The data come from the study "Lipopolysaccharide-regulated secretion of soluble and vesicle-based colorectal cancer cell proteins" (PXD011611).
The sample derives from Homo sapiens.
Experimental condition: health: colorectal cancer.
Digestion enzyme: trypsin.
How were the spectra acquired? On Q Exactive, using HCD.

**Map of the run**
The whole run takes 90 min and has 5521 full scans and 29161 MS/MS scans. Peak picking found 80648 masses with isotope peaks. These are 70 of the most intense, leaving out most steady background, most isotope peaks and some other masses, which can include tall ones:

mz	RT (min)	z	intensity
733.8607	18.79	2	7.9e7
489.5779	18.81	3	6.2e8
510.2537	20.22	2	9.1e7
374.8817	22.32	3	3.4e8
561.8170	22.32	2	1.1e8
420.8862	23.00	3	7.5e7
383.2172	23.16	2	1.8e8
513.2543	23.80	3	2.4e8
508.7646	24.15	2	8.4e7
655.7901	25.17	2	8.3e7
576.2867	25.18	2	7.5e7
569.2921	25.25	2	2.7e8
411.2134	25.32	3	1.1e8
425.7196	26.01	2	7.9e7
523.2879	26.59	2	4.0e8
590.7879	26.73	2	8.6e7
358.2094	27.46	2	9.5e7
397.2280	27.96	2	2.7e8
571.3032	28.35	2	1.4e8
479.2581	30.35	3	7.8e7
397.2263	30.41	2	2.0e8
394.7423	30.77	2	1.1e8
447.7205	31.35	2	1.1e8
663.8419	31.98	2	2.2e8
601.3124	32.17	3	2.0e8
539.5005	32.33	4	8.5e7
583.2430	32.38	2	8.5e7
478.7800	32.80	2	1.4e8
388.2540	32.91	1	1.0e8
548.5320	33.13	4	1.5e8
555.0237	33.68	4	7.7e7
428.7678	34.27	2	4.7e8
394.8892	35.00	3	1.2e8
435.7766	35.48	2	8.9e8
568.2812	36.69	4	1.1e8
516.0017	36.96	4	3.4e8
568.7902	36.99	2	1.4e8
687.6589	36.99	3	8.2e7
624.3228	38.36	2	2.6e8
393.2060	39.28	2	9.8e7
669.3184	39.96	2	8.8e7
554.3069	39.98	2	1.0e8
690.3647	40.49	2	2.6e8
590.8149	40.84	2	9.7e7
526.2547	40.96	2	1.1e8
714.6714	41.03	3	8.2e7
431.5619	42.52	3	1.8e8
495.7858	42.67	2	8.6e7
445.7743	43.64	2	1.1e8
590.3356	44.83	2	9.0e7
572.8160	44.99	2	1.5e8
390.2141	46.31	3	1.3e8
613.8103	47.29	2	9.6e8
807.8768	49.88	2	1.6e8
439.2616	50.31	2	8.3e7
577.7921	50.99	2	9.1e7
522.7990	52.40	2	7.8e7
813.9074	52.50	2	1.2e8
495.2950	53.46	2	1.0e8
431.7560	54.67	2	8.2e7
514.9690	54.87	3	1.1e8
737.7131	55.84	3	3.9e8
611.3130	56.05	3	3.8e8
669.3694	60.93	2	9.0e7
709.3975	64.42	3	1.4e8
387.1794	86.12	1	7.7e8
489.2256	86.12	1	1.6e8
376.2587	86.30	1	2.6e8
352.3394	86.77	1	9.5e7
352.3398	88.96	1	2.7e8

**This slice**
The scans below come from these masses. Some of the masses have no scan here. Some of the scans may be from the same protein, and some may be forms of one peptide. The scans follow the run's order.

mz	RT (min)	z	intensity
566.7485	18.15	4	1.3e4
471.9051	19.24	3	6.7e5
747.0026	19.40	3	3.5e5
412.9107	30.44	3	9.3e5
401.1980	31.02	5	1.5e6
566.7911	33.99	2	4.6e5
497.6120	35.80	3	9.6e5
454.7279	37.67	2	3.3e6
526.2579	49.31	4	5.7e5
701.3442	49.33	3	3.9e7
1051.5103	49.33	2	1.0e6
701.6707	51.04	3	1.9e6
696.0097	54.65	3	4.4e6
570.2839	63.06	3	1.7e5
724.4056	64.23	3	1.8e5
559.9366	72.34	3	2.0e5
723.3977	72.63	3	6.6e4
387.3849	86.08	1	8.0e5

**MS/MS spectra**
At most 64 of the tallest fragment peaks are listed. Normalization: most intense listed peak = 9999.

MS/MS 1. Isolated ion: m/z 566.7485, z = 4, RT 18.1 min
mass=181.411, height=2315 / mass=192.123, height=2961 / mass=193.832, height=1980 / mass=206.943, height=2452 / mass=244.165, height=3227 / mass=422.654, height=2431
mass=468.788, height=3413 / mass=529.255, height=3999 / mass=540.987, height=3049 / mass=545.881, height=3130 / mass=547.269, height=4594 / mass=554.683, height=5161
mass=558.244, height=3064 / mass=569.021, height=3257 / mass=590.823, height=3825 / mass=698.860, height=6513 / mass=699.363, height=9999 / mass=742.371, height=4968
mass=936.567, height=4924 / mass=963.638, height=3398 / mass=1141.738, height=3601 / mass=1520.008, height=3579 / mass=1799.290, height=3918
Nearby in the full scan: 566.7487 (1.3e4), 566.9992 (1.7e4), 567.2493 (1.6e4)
Ions assigned:
244.17 y2
936.57 y8
468.79 y8 2+
590.82 y10 2+
698.86 y12 2+
742.37 y13 2+
699.36 y12 2+ M+1
Proposed sequence: SSDSDSDSSSEDEPPKNQKPK - probable
From: Nucleolar and coiled-body phosphoprotein 1 (NOLC1, Q14978)

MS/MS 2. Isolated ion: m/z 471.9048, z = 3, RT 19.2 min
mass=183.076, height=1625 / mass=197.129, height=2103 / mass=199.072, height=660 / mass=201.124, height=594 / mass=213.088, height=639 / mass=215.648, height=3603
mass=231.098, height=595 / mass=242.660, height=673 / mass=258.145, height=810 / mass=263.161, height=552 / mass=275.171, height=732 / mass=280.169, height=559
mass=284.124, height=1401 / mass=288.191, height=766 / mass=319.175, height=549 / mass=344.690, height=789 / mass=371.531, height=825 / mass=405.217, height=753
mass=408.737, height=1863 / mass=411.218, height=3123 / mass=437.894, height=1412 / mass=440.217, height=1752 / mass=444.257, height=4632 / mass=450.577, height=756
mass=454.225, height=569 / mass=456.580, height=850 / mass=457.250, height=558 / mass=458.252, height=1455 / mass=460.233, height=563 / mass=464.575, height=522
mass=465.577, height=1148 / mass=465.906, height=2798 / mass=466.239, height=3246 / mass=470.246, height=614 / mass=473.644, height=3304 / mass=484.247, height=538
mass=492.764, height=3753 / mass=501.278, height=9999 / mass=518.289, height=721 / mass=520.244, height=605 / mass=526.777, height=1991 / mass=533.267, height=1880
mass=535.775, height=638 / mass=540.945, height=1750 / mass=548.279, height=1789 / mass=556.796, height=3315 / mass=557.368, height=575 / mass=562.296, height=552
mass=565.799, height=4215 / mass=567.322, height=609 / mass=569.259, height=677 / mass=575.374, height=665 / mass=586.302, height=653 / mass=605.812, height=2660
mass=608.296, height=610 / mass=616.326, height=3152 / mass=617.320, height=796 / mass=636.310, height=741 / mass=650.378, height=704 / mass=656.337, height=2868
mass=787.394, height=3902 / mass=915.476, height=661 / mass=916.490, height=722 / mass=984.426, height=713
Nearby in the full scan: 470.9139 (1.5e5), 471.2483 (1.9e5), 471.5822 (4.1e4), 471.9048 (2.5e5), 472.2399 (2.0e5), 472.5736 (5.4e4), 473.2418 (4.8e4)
Ions assigned:
215.65 y3 2+
280.17 y4 2+
344.69 y5 2+
408.74 y6 2+
444.26 y7 2+
501.28 y8 2+
565.80 y9 2+
616.33 y10 2+
411.22 y10 3+
183.08 b2
284.12 b3
984.43 b9
492.76 y8-NH3 2+
556.80 y9-H2O 2+
465.91 precursor-H2O 3+
213.09 internal-TE-H2O
231.10 internal-TE
258.15 internal-KE
466.24 precursor-H2O 3+ M+1
Proposed sequence: (-17.03)-QATENAKEEVRR - probable
From: Elongation factor 1-gamma (EEF1G, P26641)

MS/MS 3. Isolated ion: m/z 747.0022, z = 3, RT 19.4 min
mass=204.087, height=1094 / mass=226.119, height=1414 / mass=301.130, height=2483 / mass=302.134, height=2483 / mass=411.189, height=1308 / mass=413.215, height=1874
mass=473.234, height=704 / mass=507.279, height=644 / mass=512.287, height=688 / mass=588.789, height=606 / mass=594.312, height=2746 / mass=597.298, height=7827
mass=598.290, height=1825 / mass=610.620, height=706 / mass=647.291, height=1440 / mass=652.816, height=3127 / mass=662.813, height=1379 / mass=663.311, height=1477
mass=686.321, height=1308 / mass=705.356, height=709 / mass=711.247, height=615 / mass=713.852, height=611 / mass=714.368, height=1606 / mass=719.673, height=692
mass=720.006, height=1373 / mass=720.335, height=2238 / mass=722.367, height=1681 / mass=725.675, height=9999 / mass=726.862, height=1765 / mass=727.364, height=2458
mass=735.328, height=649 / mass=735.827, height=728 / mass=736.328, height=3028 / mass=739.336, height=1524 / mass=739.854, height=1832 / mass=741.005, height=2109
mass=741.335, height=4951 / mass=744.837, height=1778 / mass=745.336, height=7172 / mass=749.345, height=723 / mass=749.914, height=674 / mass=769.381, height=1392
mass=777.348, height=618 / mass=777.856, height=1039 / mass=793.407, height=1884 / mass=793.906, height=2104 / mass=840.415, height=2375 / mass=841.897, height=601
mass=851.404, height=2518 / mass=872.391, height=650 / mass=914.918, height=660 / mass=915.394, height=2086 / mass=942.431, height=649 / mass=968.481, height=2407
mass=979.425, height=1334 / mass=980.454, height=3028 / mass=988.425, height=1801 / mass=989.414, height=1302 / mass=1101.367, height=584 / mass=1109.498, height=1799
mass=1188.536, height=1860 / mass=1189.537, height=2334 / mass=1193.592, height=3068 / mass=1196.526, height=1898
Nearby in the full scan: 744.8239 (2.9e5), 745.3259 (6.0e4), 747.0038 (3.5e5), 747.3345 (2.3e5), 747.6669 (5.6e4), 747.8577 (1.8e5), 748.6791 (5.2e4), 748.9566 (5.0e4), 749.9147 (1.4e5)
Ions assigned:
507.28 y5
594.31 y6
722.37 y7
851.40 y8
980.45 y9
1109.50 y10
1196.53 y11
662.81 y12 2+
720.34 y13 2+
777.35 y14 2+
914.92 y16 2+
979.43 y17 2+
411.19 b4
686.32 b6
915.39 b8
988.43 b18-H2O 2+
725.68 precursor-CH4SO 3+
741.01 precursor-H2O 3+
741.34 precursor-NH3 3+
663.31 y12 2+ M+1
777.86 y14 2+ M+1
Proposed sequence: (-17.03)-QAVEM(+15.99)KNDKSEEEQSSSSVK - probable
From: Heterogeneous nuclear ribonucleoproteins C1/C2 (HNRNPC, P07910)

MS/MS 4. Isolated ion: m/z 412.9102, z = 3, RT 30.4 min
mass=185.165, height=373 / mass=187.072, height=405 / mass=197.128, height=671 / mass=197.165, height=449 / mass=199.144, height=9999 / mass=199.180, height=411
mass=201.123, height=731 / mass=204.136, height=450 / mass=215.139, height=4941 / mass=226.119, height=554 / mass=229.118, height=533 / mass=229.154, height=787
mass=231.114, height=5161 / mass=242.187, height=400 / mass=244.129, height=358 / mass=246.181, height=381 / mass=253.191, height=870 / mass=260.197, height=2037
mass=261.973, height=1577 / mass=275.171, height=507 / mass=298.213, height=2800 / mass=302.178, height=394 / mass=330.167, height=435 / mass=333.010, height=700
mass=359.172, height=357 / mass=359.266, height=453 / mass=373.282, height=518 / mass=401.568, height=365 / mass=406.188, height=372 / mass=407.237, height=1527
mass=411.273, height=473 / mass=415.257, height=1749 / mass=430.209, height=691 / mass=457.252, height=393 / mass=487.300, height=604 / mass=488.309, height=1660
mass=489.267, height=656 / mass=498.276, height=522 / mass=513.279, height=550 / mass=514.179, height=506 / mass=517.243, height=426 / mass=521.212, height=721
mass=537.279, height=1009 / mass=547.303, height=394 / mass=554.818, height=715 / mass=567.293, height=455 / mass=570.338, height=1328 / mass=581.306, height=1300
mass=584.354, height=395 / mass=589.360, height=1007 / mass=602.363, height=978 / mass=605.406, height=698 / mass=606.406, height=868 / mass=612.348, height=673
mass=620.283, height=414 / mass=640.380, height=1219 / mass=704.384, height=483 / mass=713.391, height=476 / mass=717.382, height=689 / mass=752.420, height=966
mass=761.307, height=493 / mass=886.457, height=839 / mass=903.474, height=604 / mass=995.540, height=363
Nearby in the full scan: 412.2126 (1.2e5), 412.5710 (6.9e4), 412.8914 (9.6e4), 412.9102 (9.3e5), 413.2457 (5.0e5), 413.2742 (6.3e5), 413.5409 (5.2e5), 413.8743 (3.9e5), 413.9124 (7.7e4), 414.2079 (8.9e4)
Ions assigned:
260.20 y2
359.27 y3
488.31 y4
589.36 y5
752.42 y6
995.54 y8
498.28 y8 2+
554.82 y9 2+
242.19 b2
489.27 b8 2+
407.24 precursor-NH3 3+
Proposed sequence: KIDKYTEVLK - confident
From: Large ribosomal subunit protein uL13 (RPL13A, P40429)

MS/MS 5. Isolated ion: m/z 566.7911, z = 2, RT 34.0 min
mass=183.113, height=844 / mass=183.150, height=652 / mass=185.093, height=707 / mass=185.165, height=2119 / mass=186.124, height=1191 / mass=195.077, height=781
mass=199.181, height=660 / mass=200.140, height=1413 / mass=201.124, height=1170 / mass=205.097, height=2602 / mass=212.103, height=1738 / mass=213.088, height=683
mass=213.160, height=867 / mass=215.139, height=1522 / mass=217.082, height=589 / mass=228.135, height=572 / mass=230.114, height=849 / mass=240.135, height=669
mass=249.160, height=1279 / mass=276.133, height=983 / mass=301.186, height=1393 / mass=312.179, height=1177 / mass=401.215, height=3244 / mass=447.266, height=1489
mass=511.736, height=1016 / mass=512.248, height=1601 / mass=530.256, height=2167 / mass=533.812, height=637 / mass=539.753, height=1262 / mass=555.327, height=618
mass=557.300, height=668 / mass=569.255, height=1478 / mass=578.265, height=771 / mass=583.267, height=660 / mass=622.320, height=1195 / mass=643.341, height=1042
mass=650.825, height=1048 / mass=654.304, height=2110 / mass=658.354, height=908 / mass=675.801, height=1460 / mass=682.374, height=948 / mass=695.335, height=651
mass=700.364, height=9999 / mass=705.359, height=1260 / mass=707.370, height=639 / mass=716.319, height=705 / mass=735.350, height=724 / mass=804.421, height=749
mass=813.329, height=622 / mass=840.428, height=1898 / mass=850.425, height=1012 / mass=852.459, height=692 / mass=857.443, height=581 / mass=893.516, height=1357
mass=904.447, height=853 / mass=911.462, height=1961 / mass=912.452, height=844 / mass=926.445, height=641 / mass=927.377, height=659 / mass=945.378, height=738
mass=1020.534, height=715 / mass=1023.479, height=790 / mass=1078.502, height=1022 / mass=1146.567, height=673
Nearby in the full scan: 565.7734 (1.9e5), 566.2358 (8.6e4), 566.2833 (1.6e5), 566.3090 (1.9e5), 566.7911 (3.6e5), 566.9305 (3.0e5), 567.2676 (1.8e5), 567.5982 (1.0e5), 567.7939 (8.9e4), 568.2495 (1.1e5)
Ions assigned:
401.22 y3
530.26 y4
643.34 y5
700.36 y6
857.44 y7
205.10 b2
276.13 b3
512.25 y4-H2O
840.43 y7-NH3
911.46 y8-NH3
Proposed sequence: GFAR(+0.98)GLEPER - probable
From: Chromobox protein homolog 1 (CBX1, P83916)

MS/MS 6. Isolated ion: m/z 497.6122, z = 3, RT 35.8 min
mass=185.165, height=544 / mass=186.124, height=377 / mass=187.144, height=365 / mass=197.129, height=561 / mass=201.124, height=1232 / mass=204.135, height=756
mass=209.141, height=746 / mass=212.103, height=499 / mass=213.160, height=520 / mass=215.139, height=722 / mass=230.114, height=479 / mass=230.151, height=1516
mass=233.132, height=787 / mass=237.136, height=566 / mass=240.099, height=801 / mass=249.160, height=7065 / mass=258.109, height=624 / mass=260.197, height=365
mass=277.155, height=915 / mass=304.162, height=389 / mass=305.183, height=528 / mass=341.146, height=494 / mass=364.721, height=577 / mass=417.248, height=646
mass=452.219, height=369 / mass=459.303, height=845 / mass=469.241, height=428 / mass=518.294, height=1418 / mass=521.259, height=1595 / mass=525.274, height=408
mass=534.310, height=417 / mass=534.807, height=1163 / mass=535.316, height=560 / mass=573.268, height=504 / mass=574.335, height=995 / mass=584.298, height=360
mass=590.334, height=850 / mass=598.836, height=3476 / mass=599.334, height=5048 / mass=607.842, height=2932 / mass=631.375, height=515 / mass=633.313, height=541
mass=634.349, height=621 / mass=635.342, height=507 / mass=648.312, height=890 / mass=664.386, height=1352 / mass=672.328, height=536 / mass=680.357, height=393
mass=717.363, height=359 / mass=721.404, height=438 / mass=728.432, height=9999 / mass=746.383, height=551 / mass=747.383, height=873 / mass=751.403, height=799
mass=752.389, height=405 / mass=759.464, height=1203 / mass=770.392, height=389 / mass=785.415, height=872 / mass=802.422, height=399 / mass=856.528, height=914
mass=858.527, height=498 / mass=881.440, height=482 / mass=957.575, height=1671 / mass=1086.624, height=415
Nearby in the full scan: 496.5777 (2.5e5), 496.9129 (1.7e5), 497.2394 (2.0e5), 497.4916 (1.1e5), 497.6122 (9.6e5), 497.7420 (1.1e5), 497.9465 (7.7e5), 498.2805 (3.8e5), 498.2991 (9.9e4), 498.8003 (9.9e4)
Ions assigned:
304.16 y2
417.25 y3
518.29 y4
631.38 y5
728.43 y6
364.72 y6 2+
856.53 y7
957.58 y8
1086.62 y9
607.84 y10 2+
664.39 y11 2+
277.16 b2
534.81 y9-H2O 2+
598.84 y10-H2O 2+
599.33 y10-NH3 2+
249.16 a2
187.14 internal-LT-CO
197.13 internal-LT-H2O
215.14 internal-LT
230.11 internal-QQ(+0.98)-CO
230.15 internal-TK
258.11 internal-QQ(+0.98)
Proposed sequence: YIQQ(+0.98)TKPLTLER - likely; alternatively YIQ(+0.98)QTKPLTLER - unlikely
From: Cleavage and polyadenylation specificity factor subunit 5 (NUDT21, O43809)

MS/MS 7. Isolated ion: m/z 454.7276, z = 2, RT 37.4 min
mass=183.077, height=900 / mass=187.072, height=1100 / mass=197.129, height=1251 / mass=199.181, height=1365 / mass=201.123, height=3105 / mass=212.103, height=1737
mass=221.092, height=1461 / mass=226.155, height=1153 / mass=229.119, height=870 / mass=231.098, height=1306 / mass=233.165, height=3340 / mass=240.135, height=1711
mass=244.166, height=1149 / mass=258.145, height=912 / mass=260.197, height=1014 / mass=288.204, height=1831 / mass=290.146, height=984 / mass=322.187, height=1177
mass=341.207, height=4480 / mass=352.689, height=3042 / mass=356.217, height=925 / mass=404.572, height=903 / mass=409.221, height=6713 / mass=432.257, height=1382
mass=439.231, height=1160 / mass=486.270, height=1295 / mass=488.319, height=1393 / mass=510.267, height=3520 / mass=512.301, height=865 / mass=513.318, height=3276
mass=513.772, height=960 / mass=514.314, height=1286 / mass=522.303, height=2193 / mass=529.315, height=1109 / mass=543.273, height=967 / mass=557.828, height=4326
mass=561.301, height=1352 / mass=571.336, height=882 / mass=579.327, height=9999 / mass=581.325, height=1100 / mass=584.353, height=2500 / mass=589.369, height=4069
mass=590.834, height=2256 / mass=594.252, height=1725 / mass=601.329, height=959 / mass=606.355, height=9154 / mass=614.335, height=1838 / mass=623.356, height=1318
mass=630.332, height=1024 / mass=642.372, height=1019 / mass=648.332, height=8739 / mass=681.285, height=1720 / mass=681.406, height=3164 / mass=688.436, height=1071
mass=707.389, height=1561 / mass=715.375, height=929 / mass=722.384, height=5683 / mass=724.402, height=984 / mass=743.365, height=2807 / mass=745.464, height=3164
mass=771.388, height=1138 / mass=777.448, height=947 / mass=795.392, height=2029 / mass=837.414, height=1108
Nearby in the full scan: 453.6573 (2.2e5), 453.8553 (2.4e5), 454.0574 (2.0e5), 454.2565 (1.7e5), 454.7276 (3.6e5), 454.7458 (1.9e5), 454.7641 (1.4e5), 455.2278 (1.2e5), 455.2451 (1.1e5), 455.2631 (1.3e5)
Ions assigned:
322.19 y2
409.22 y3
522.30 y4
579.33 y5
722.38 y6
837.41 y7
187.07 b2
352.69 y6-H2O 2+
240.14 internal-GIS-H2O
258.15 internal-GIS
Proposed sequence: ADE(+14.02)GISFR - probable
From: Peroxiredoxin-1 (PRDX1, Q06830)

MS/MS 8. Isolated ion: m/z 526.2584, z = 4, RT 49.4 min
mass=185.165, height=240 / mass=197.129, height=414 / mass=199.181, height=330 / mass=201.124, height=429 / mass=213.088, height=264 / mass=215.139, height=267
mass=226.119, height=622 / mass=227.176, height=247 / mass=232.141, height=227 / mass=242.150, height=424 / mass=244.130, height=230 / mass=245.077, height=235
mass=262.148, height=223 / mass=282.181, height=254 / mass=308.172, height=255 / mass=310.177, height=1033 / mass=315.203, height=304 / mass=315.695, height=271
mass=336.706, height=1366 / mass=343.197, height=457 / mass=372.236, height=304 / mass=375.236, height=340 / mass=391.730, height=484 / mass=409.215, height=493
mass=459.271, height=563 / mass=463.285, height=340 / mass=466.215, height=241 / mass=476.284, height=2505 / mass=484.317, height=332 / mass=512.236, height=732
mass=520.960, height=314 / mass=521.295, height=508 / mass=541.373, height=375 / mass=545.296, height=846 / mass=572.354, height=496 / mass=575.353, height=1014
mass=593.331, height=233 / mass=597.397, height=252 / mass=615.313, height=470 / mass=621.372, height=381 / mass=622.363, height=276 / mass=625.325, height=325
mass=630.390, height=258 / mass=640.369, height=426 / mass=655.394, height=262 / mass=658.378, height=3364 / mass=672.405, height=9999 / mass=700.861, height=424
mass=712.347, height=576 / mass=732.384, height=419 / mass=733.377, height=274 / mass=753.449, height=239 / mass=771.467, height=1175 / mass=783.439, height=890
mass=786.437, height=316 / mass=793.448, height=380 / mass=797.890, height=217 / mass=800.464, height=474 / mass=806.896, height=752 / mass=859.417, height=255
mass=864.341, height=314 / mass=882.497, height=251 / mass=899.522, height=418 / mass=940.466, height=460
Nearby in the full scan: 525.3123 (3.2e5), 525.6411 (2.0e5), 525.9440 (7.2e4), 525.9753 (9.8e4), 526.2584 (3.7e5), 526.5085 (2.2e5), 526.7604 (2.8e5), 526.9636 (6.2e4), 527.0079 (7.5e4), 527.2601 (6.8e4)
Ions assigned:
310.18 y2
512.24 y4
625.33 y5
712.35 y6
940.47 y8
700.86 y12 2+
806.90 y14 2+
244.13 b3
343.20 b4
797.89 y14-H2O 2+
226.12 b3-H2O
315.20 a4
Proposed sequence: ATAVM(+15.99)PDGQFKDISLSDYK - probable
From: Peroxiredoxin-1 (PRDX1, Q06830)

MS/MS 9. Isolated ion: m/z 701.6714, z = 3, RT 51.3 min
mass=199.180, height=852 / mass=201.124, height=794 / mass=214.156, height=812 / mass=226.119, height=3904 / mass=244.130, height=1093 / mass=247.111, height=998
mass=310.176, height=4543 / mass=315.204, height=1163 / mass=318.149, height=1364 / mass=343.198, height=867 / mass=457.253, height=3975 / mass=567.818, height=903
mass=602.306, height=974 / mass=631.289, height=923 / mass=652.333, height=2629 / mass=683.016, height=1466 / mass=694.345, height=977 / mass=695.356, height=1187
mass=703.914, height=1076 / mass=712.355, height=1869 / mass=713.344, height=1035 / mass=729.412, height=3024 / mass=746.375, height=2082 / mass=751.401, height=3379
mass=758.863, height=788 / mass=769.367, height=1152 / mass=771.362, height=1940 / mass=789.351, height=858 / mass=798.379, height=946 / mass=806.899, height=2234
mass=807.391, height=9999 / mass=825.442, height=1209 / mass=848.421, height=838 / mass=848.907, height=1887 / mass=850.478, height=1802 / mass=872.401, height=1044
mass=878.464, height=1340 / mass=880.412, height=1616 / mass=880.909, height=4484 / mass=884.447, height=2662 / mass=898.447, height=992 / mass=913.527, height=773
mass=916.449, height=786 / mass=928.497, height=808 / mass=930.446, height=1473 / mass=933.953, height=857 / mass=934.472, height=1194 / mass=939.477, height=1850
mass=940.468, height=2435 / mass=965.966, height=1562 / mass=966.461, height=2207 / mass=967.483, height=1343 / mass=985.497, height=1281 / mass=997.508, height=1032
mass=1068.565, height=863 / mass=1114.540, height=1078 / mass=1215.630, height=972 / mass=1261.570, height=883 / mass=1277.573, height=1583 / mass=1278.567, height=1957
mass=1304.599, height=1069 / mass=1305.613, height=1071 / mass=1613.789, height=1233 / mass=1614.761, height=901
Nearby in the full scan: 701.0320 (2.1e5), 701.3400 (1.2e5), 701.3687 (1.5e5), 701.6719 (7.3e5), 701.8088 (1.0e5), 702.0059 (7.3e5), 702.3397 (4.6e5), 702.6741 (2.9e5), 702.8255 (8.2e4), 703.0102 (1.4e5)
Compared with scan 8, this peptide measures about 0.99 Da heavier. Shared peaks include scan 8's b3, b4, y2, y6 and y8. Moved by the same mass, divided by the ion's charge: that scan's y14 2+ to 807.39.
Ions assigned:
310.18 y2
712.36 y6
825.44 y7
940.47 y8
1068.57 y9
1215.63 y10
758.86 y13 2+
1613.79 y14
807.39 y14 2+
880.91 y15 2+
930.45 y16 2+
965.97 y17 2+
244.13 b3
343.20 b4
1278.57 b12
694.35 y6-H2O
798.38 y14-H2O 2+
848.91 y15-CH4SO 2+
872.40 y15-NH3 2+
898.45 y16-CH4SO 2+
226.12 b3-H2O
315.20 a4
318.15 internal-AVM(+15.99)
966.46 y17 2+ M+1
Proposed sequence: ATAVM(+15.99)PDGQ(+0.98)FKDISLSDYK - probable
From: Peroxiredoxin-1 (PRDX1, Q06830)

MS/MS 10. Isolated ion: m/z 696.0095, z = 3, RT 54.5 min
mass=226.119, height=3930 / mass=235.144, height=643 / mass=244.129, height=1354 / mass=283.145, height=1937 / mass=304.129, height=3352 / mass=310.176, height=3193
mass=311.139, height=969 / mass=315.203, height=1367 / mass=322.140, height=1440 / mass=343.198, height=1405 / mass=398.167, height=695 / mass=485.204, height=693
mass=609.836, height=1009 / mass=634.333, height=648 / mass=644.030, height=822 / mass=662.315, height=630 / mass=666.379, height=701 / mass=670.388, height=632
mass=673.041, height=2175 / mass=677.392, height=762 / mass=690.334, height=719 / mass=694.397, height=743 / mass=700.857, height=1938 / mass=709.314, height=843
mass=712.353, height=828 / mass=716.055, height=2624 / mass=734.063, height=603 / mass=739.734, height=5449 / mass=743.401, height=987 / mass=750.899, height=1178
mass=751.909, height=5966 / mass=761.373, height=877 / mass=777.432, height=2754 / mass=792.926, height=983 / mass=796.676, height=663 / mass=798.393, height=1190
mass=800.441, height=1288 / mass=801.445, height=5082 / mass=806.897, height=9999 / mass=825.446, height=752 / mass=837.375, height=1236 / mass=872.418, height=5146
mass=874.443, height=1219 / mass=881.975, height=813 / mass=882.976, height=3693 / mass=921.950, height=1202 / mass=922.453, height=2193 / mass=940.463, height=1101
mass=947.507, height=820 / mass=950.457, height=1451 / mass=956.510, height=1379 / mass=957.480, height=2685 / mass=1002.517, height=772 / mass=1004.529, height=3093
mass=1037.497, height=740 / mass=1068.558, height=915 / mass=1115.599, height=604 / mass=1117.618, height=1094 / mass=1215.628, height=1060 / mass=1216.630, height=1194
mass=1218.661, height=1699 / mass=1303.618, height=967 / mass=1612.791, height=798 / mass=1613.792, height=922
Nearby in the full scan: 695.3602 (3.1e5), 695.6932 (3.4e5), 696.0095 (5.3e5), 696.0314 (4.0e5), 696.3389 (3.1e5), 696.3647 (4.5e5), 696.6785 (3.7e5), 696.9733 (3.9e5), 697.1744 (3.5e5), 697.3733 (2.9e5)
Relative to scan 8, the neutral mass is about 16.00 Da lighter. Recurring here: scan 8's b3, b4, y2, y6, y8, y12 2+ and y14 2+.
Ions assigned:
310.18 y2
712.35 y6
940.46 y8
1068.56 y9
1215.63 y10
700.86 y12 2+
1612.79 y14
806.90 y14 2+
872.42 y15 2+
921.95 y16 2+
957.48 y17 2+
244.13 b3
343.20 b4
922.45 y8-H2O
226.12 b3-H2O
315.20 a4
690.33 precursor-NH3 3+
398.17 internal-PDGQ
1216.63 y10 M+1
1613.79 y14 M+1
Proposed sequence: ATAVMPDGQFKDISLSDYK - confident
From: Peroxiredoxin-1 (PRDX1, Q06830)

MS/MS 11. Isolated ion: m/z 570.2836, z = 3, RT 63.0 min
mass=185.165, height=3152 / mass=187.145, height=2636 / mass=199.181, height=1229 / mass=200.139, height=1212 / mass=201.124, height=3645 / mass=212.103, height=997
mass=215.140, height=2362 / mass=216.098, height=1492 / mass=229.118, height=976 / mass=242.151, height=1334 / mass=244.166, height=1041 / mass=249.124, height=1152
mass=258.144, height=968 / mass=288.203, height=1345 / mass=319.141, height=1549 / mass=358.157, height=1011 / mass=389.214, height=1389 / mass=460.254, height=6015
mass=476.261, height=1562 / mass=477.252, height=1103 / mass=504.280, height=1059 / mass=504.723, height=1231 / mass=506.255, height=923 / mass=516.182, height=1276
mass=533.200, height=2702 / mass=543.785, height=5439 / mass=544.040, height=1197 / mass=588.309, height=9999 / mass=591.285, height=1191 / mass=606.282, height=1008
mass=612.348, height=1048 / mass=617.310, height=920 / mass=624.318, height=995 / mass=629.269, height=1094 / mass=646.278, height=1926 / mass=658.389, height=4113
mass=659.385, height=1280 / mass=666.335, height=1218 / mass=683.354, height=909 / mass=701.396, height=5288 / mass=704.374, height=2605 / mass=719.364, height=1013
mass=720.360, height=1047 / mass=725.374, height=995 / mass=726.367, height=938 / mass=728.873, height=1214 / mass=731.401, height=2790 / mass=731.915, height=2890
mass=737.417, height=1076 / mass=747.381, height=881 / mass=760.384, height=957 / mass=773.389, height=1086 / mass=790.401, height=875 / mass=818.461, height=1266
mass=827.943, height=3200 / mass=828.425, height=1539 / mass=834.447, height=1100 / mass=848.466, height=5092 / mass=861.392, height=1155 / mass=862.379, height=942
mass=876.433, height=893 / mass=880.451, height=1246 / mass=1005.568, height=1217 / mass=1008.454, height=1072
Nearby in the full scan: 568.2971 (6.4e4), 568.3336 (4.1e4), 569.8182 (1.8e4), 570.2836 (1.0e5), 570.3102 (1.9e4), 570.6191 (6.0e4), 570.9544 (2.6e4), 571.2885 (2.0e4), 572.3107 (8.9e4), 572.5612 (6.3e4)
Ions assigned:
389.21 y3
460.25 y4
588.31 y5
701.40 y6
848.47 y7
533.20 b4
646.28 b5
861.39 b7
1008.45 b8
212.10 b2-CH4SO
516.18 b4-NH3
629.27 b5-NH3
Proposed sequence: QM(+15.99)EQISQFLQAAE(+14.02)R - probable
From: Transgelin-2 (TAGLN2, P37802)

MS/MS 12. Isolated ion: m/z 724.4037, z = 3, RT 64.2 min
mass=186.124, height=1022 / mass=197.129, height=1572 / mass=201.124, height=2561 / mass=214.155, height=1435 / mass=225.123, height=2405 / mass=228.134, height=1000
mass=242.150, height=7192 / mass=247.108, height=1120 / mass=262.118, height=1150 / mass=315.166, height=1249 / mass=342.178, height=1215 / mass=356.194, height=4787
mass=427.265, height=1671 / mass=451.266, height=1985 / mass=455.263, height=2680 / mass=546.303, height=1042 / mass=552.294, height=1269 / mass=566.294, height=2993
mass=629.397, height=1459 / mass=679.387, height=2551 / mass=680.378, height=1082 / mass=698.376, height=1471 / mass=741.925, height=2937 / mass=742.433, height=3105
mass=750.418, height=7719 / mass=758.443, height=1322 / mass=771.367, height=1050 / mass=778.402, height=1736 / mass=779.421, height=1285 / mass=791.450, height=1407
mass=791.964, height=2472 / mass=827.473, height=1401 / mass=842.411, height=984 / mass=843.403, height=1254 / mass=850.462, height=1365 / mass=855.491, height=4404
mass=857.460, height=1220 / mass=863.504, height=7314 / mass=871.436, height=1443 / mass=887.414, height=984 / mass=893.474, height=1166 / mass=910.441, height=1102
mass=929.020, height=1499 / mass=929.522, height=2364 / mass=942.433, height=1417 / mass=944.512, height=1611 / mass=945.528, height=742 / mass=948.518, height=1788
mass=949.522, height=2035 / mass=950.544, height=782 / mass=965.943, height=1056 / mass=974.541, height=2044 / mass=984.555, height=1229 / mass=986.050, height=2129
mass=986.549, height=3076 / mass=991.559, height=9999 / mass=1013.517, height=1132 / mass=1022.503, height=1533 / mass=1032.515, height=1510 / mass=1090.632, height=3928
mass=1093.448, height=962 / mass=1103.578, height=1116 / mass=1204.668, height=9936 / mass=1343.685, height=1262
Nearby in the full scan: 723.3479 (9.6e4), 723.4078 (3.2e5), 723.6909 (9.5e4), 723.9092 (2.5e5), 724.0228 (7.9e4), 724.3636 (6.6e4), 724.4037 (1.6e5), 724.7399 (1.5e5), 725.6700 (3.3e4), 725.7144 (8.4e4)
Ions assigned:
546.30 y5
742.43 y7
984.56 y9
741.93 y15 2+
791.45 y16 2+
855.49 y18 2+
929.02 y19 2+
986.05 y20 2+
201.12 b2
315.17 b3
929.52 y19 2+ M+1
986.55 y20 2+ M+1
Proposed sequence: SLNFGAVGALSGIKNPVSVANR - probable
From: Threonine aspartase 1 (TASP1, Q9H6P5)

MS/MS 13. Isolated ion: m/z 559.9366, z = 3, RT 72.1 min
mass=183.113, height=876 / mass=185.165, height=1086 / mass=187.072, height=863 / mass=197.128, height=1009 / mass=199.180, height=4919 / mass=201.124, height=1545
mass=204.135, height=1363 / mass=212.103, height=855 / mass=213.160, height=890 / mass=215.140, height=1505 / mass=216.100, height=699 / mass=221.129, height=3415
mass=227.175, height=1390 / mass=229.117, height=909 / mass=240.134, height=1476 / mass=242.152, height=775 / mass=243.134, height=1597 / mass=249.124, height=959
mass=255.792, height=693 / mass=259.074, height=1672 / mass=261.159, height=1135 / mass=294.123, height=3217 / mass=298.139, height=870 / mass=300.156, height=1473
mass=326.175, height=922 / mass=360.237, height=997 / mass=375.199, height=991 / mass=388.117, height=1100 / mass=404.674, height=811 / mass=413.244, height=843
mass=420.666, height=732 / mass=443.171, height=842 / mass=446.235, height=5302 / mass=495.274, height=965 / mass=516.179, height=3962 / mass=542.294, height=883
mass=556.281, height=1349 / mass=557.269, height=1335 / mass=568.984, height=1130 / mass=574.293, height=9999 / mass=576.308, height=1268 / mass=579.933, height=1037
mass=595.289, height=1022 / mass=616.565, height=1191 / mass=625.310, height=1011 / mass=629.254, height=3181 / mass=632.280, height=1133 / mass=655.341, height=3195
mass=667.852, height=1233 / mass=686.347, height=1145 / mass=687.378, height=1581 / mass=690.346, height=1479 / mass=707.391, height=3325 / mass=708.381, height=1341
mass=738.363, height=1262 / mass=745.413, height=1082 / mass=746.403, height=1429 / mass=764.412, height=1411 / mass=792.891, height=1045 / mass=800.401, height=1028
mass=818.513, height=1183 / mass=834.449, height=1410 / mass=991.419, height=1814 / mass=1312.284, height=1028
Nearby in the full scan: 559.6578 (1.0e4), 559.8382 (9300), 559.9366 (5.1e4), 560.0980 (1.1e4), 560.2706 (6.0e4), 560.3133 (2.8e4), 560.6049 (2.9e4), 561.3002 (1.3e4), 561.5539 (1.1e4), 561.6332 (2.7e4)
Ions assigned:
375.20 y3
446.24 y4
574.29 y5
687.38 y6
834.45 y7
259.07 b2
388.12 b3
516.18 b4
629.25 b5
991.42 b8
556.28 y5-H2O
557.27 y5-NH3
Proposed sequence: (-17.03)-QM(+15.99)EQISQFLQAAER - confident
From: Transgelin-2 (TAGLN2, P37802)

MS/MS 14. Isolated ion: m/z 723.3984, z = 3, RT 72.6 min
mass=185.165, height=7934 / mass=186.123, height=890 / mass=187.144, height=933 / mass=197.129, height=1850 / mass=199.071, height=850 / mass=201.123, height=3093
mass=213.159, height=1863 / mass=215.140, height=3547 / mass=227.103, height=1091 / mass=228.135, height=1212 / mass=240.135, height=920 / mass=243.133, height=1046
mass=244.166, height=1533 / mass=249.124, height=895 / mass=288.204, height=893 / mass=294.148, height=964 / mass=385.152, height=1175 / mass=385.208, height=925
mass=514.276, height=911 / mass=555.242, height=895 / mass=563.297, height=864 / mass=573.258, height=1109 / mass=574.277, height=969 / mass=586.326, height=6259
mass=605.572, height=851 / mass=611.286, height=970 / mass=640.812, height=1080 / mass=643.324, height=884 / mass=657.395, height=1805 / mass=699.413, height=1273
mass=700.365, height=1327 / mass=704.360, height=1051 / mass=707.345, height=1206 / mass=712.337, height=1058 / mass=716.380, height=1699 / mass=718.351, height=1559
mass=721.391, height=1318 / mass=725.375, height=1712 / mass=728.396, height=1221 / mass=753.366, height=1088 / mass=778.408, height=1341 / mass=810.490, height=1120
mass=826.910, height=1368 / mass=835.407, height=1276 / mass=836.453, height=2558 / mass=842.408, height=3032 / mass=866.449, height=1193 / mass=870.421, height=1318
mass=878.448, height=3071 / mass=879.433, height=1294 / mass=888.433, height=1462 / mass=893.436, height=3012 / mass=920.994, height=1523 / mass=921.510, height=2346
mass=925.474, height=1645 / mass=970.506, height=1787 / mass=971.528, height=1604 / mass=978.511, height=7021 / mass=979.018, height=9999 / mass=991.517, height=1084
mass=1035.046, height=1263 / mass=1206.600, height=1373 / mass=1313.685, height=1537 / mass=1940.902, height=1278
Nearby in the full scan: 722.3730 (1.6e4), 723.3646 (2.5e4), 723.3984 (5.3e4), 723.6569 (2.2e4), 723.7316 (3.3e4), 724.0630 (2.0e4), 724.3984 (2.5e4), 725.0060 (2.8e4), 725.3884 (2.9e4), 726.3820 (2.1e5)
Ions assigned:
586.33 y5
699.41 y6
1313.69 y11
920.99 y16 2+
978.51 y17 2+
1035.05 y18 2+
213.16 b2
385.21 b4
970.51 b9
185.17 a2
979.02 y17 2+ M+1
Proposed sequence: VIDGLE(+14.02)TLDELEKLPVNEK - unlikely
From: Peptidyl-prolyl cis-trans isomerase-like 3 (PPIL3, Q9H2H8), if the peptide is right

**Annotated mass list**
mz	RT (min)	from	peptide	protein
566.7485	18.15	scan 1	SSDSDSDSSSEDEPPKNQKPK	NOLC1
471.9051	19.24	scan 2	(-17.03)-QATENAKEEVRR	EEF1G
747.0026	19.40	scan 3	(-17.03)-QAVEM(+15.99)KNDKSEEEQSSSSVK	HNRNPC
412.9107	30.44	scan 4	KIDKYTEVLK	RPL13A
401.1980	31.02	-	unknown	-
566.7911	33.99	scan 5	GFAR(+0.98)GLEPER	CBX1
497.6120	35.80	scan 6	YIQQ(+0.98)TKPLTLER (site uncertain)	NUDT21
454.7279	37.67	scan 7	ADE(+14.02)GISFR	PRDX1
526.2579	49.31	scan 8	ATAVM(+15.99)PDGQFKDISLSDYK	PRDX1
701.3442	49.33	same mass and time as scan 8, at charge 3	ATAVM(+15.99)PDGQFKDISLSDYK	PRDX1
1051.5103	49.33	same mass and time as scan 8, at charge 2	ATAVM(+15.99)PDGQFKDISLSDYK	PRDX1
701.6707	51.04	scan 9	ATAVM(+15.99)PDGQ(+0.98)FKDISLSDYK	PRDX1
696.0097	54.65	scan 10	ATAVMPDGQFKDISLSDYK	PRDX1
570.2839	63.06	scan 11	QM(+15.99)EQISQFLQAAE(+14.02)R	TAGLN2
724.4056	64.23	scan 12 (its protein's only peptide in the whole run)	SLNFGAVGALSGIKNPVSVANR	TASP1 (rests on one peptide)
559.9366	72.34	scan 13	(-17.03)-QM(+15.99)EQISQFLQAAER	TAGLN2
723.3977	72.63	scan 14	VIDGLE(+14.02)TLDELEKLPVNEK (only a guess)	PPIL3, if the peptide is right
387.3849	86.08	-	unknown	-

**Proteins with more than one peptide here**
- Scans 7, 8, 9 and 10: 2 peptides of Peroxiredoxin-1 (PRDX1, Q06830). These scans cover residues 17-35 and 121-128 of its 199 residues.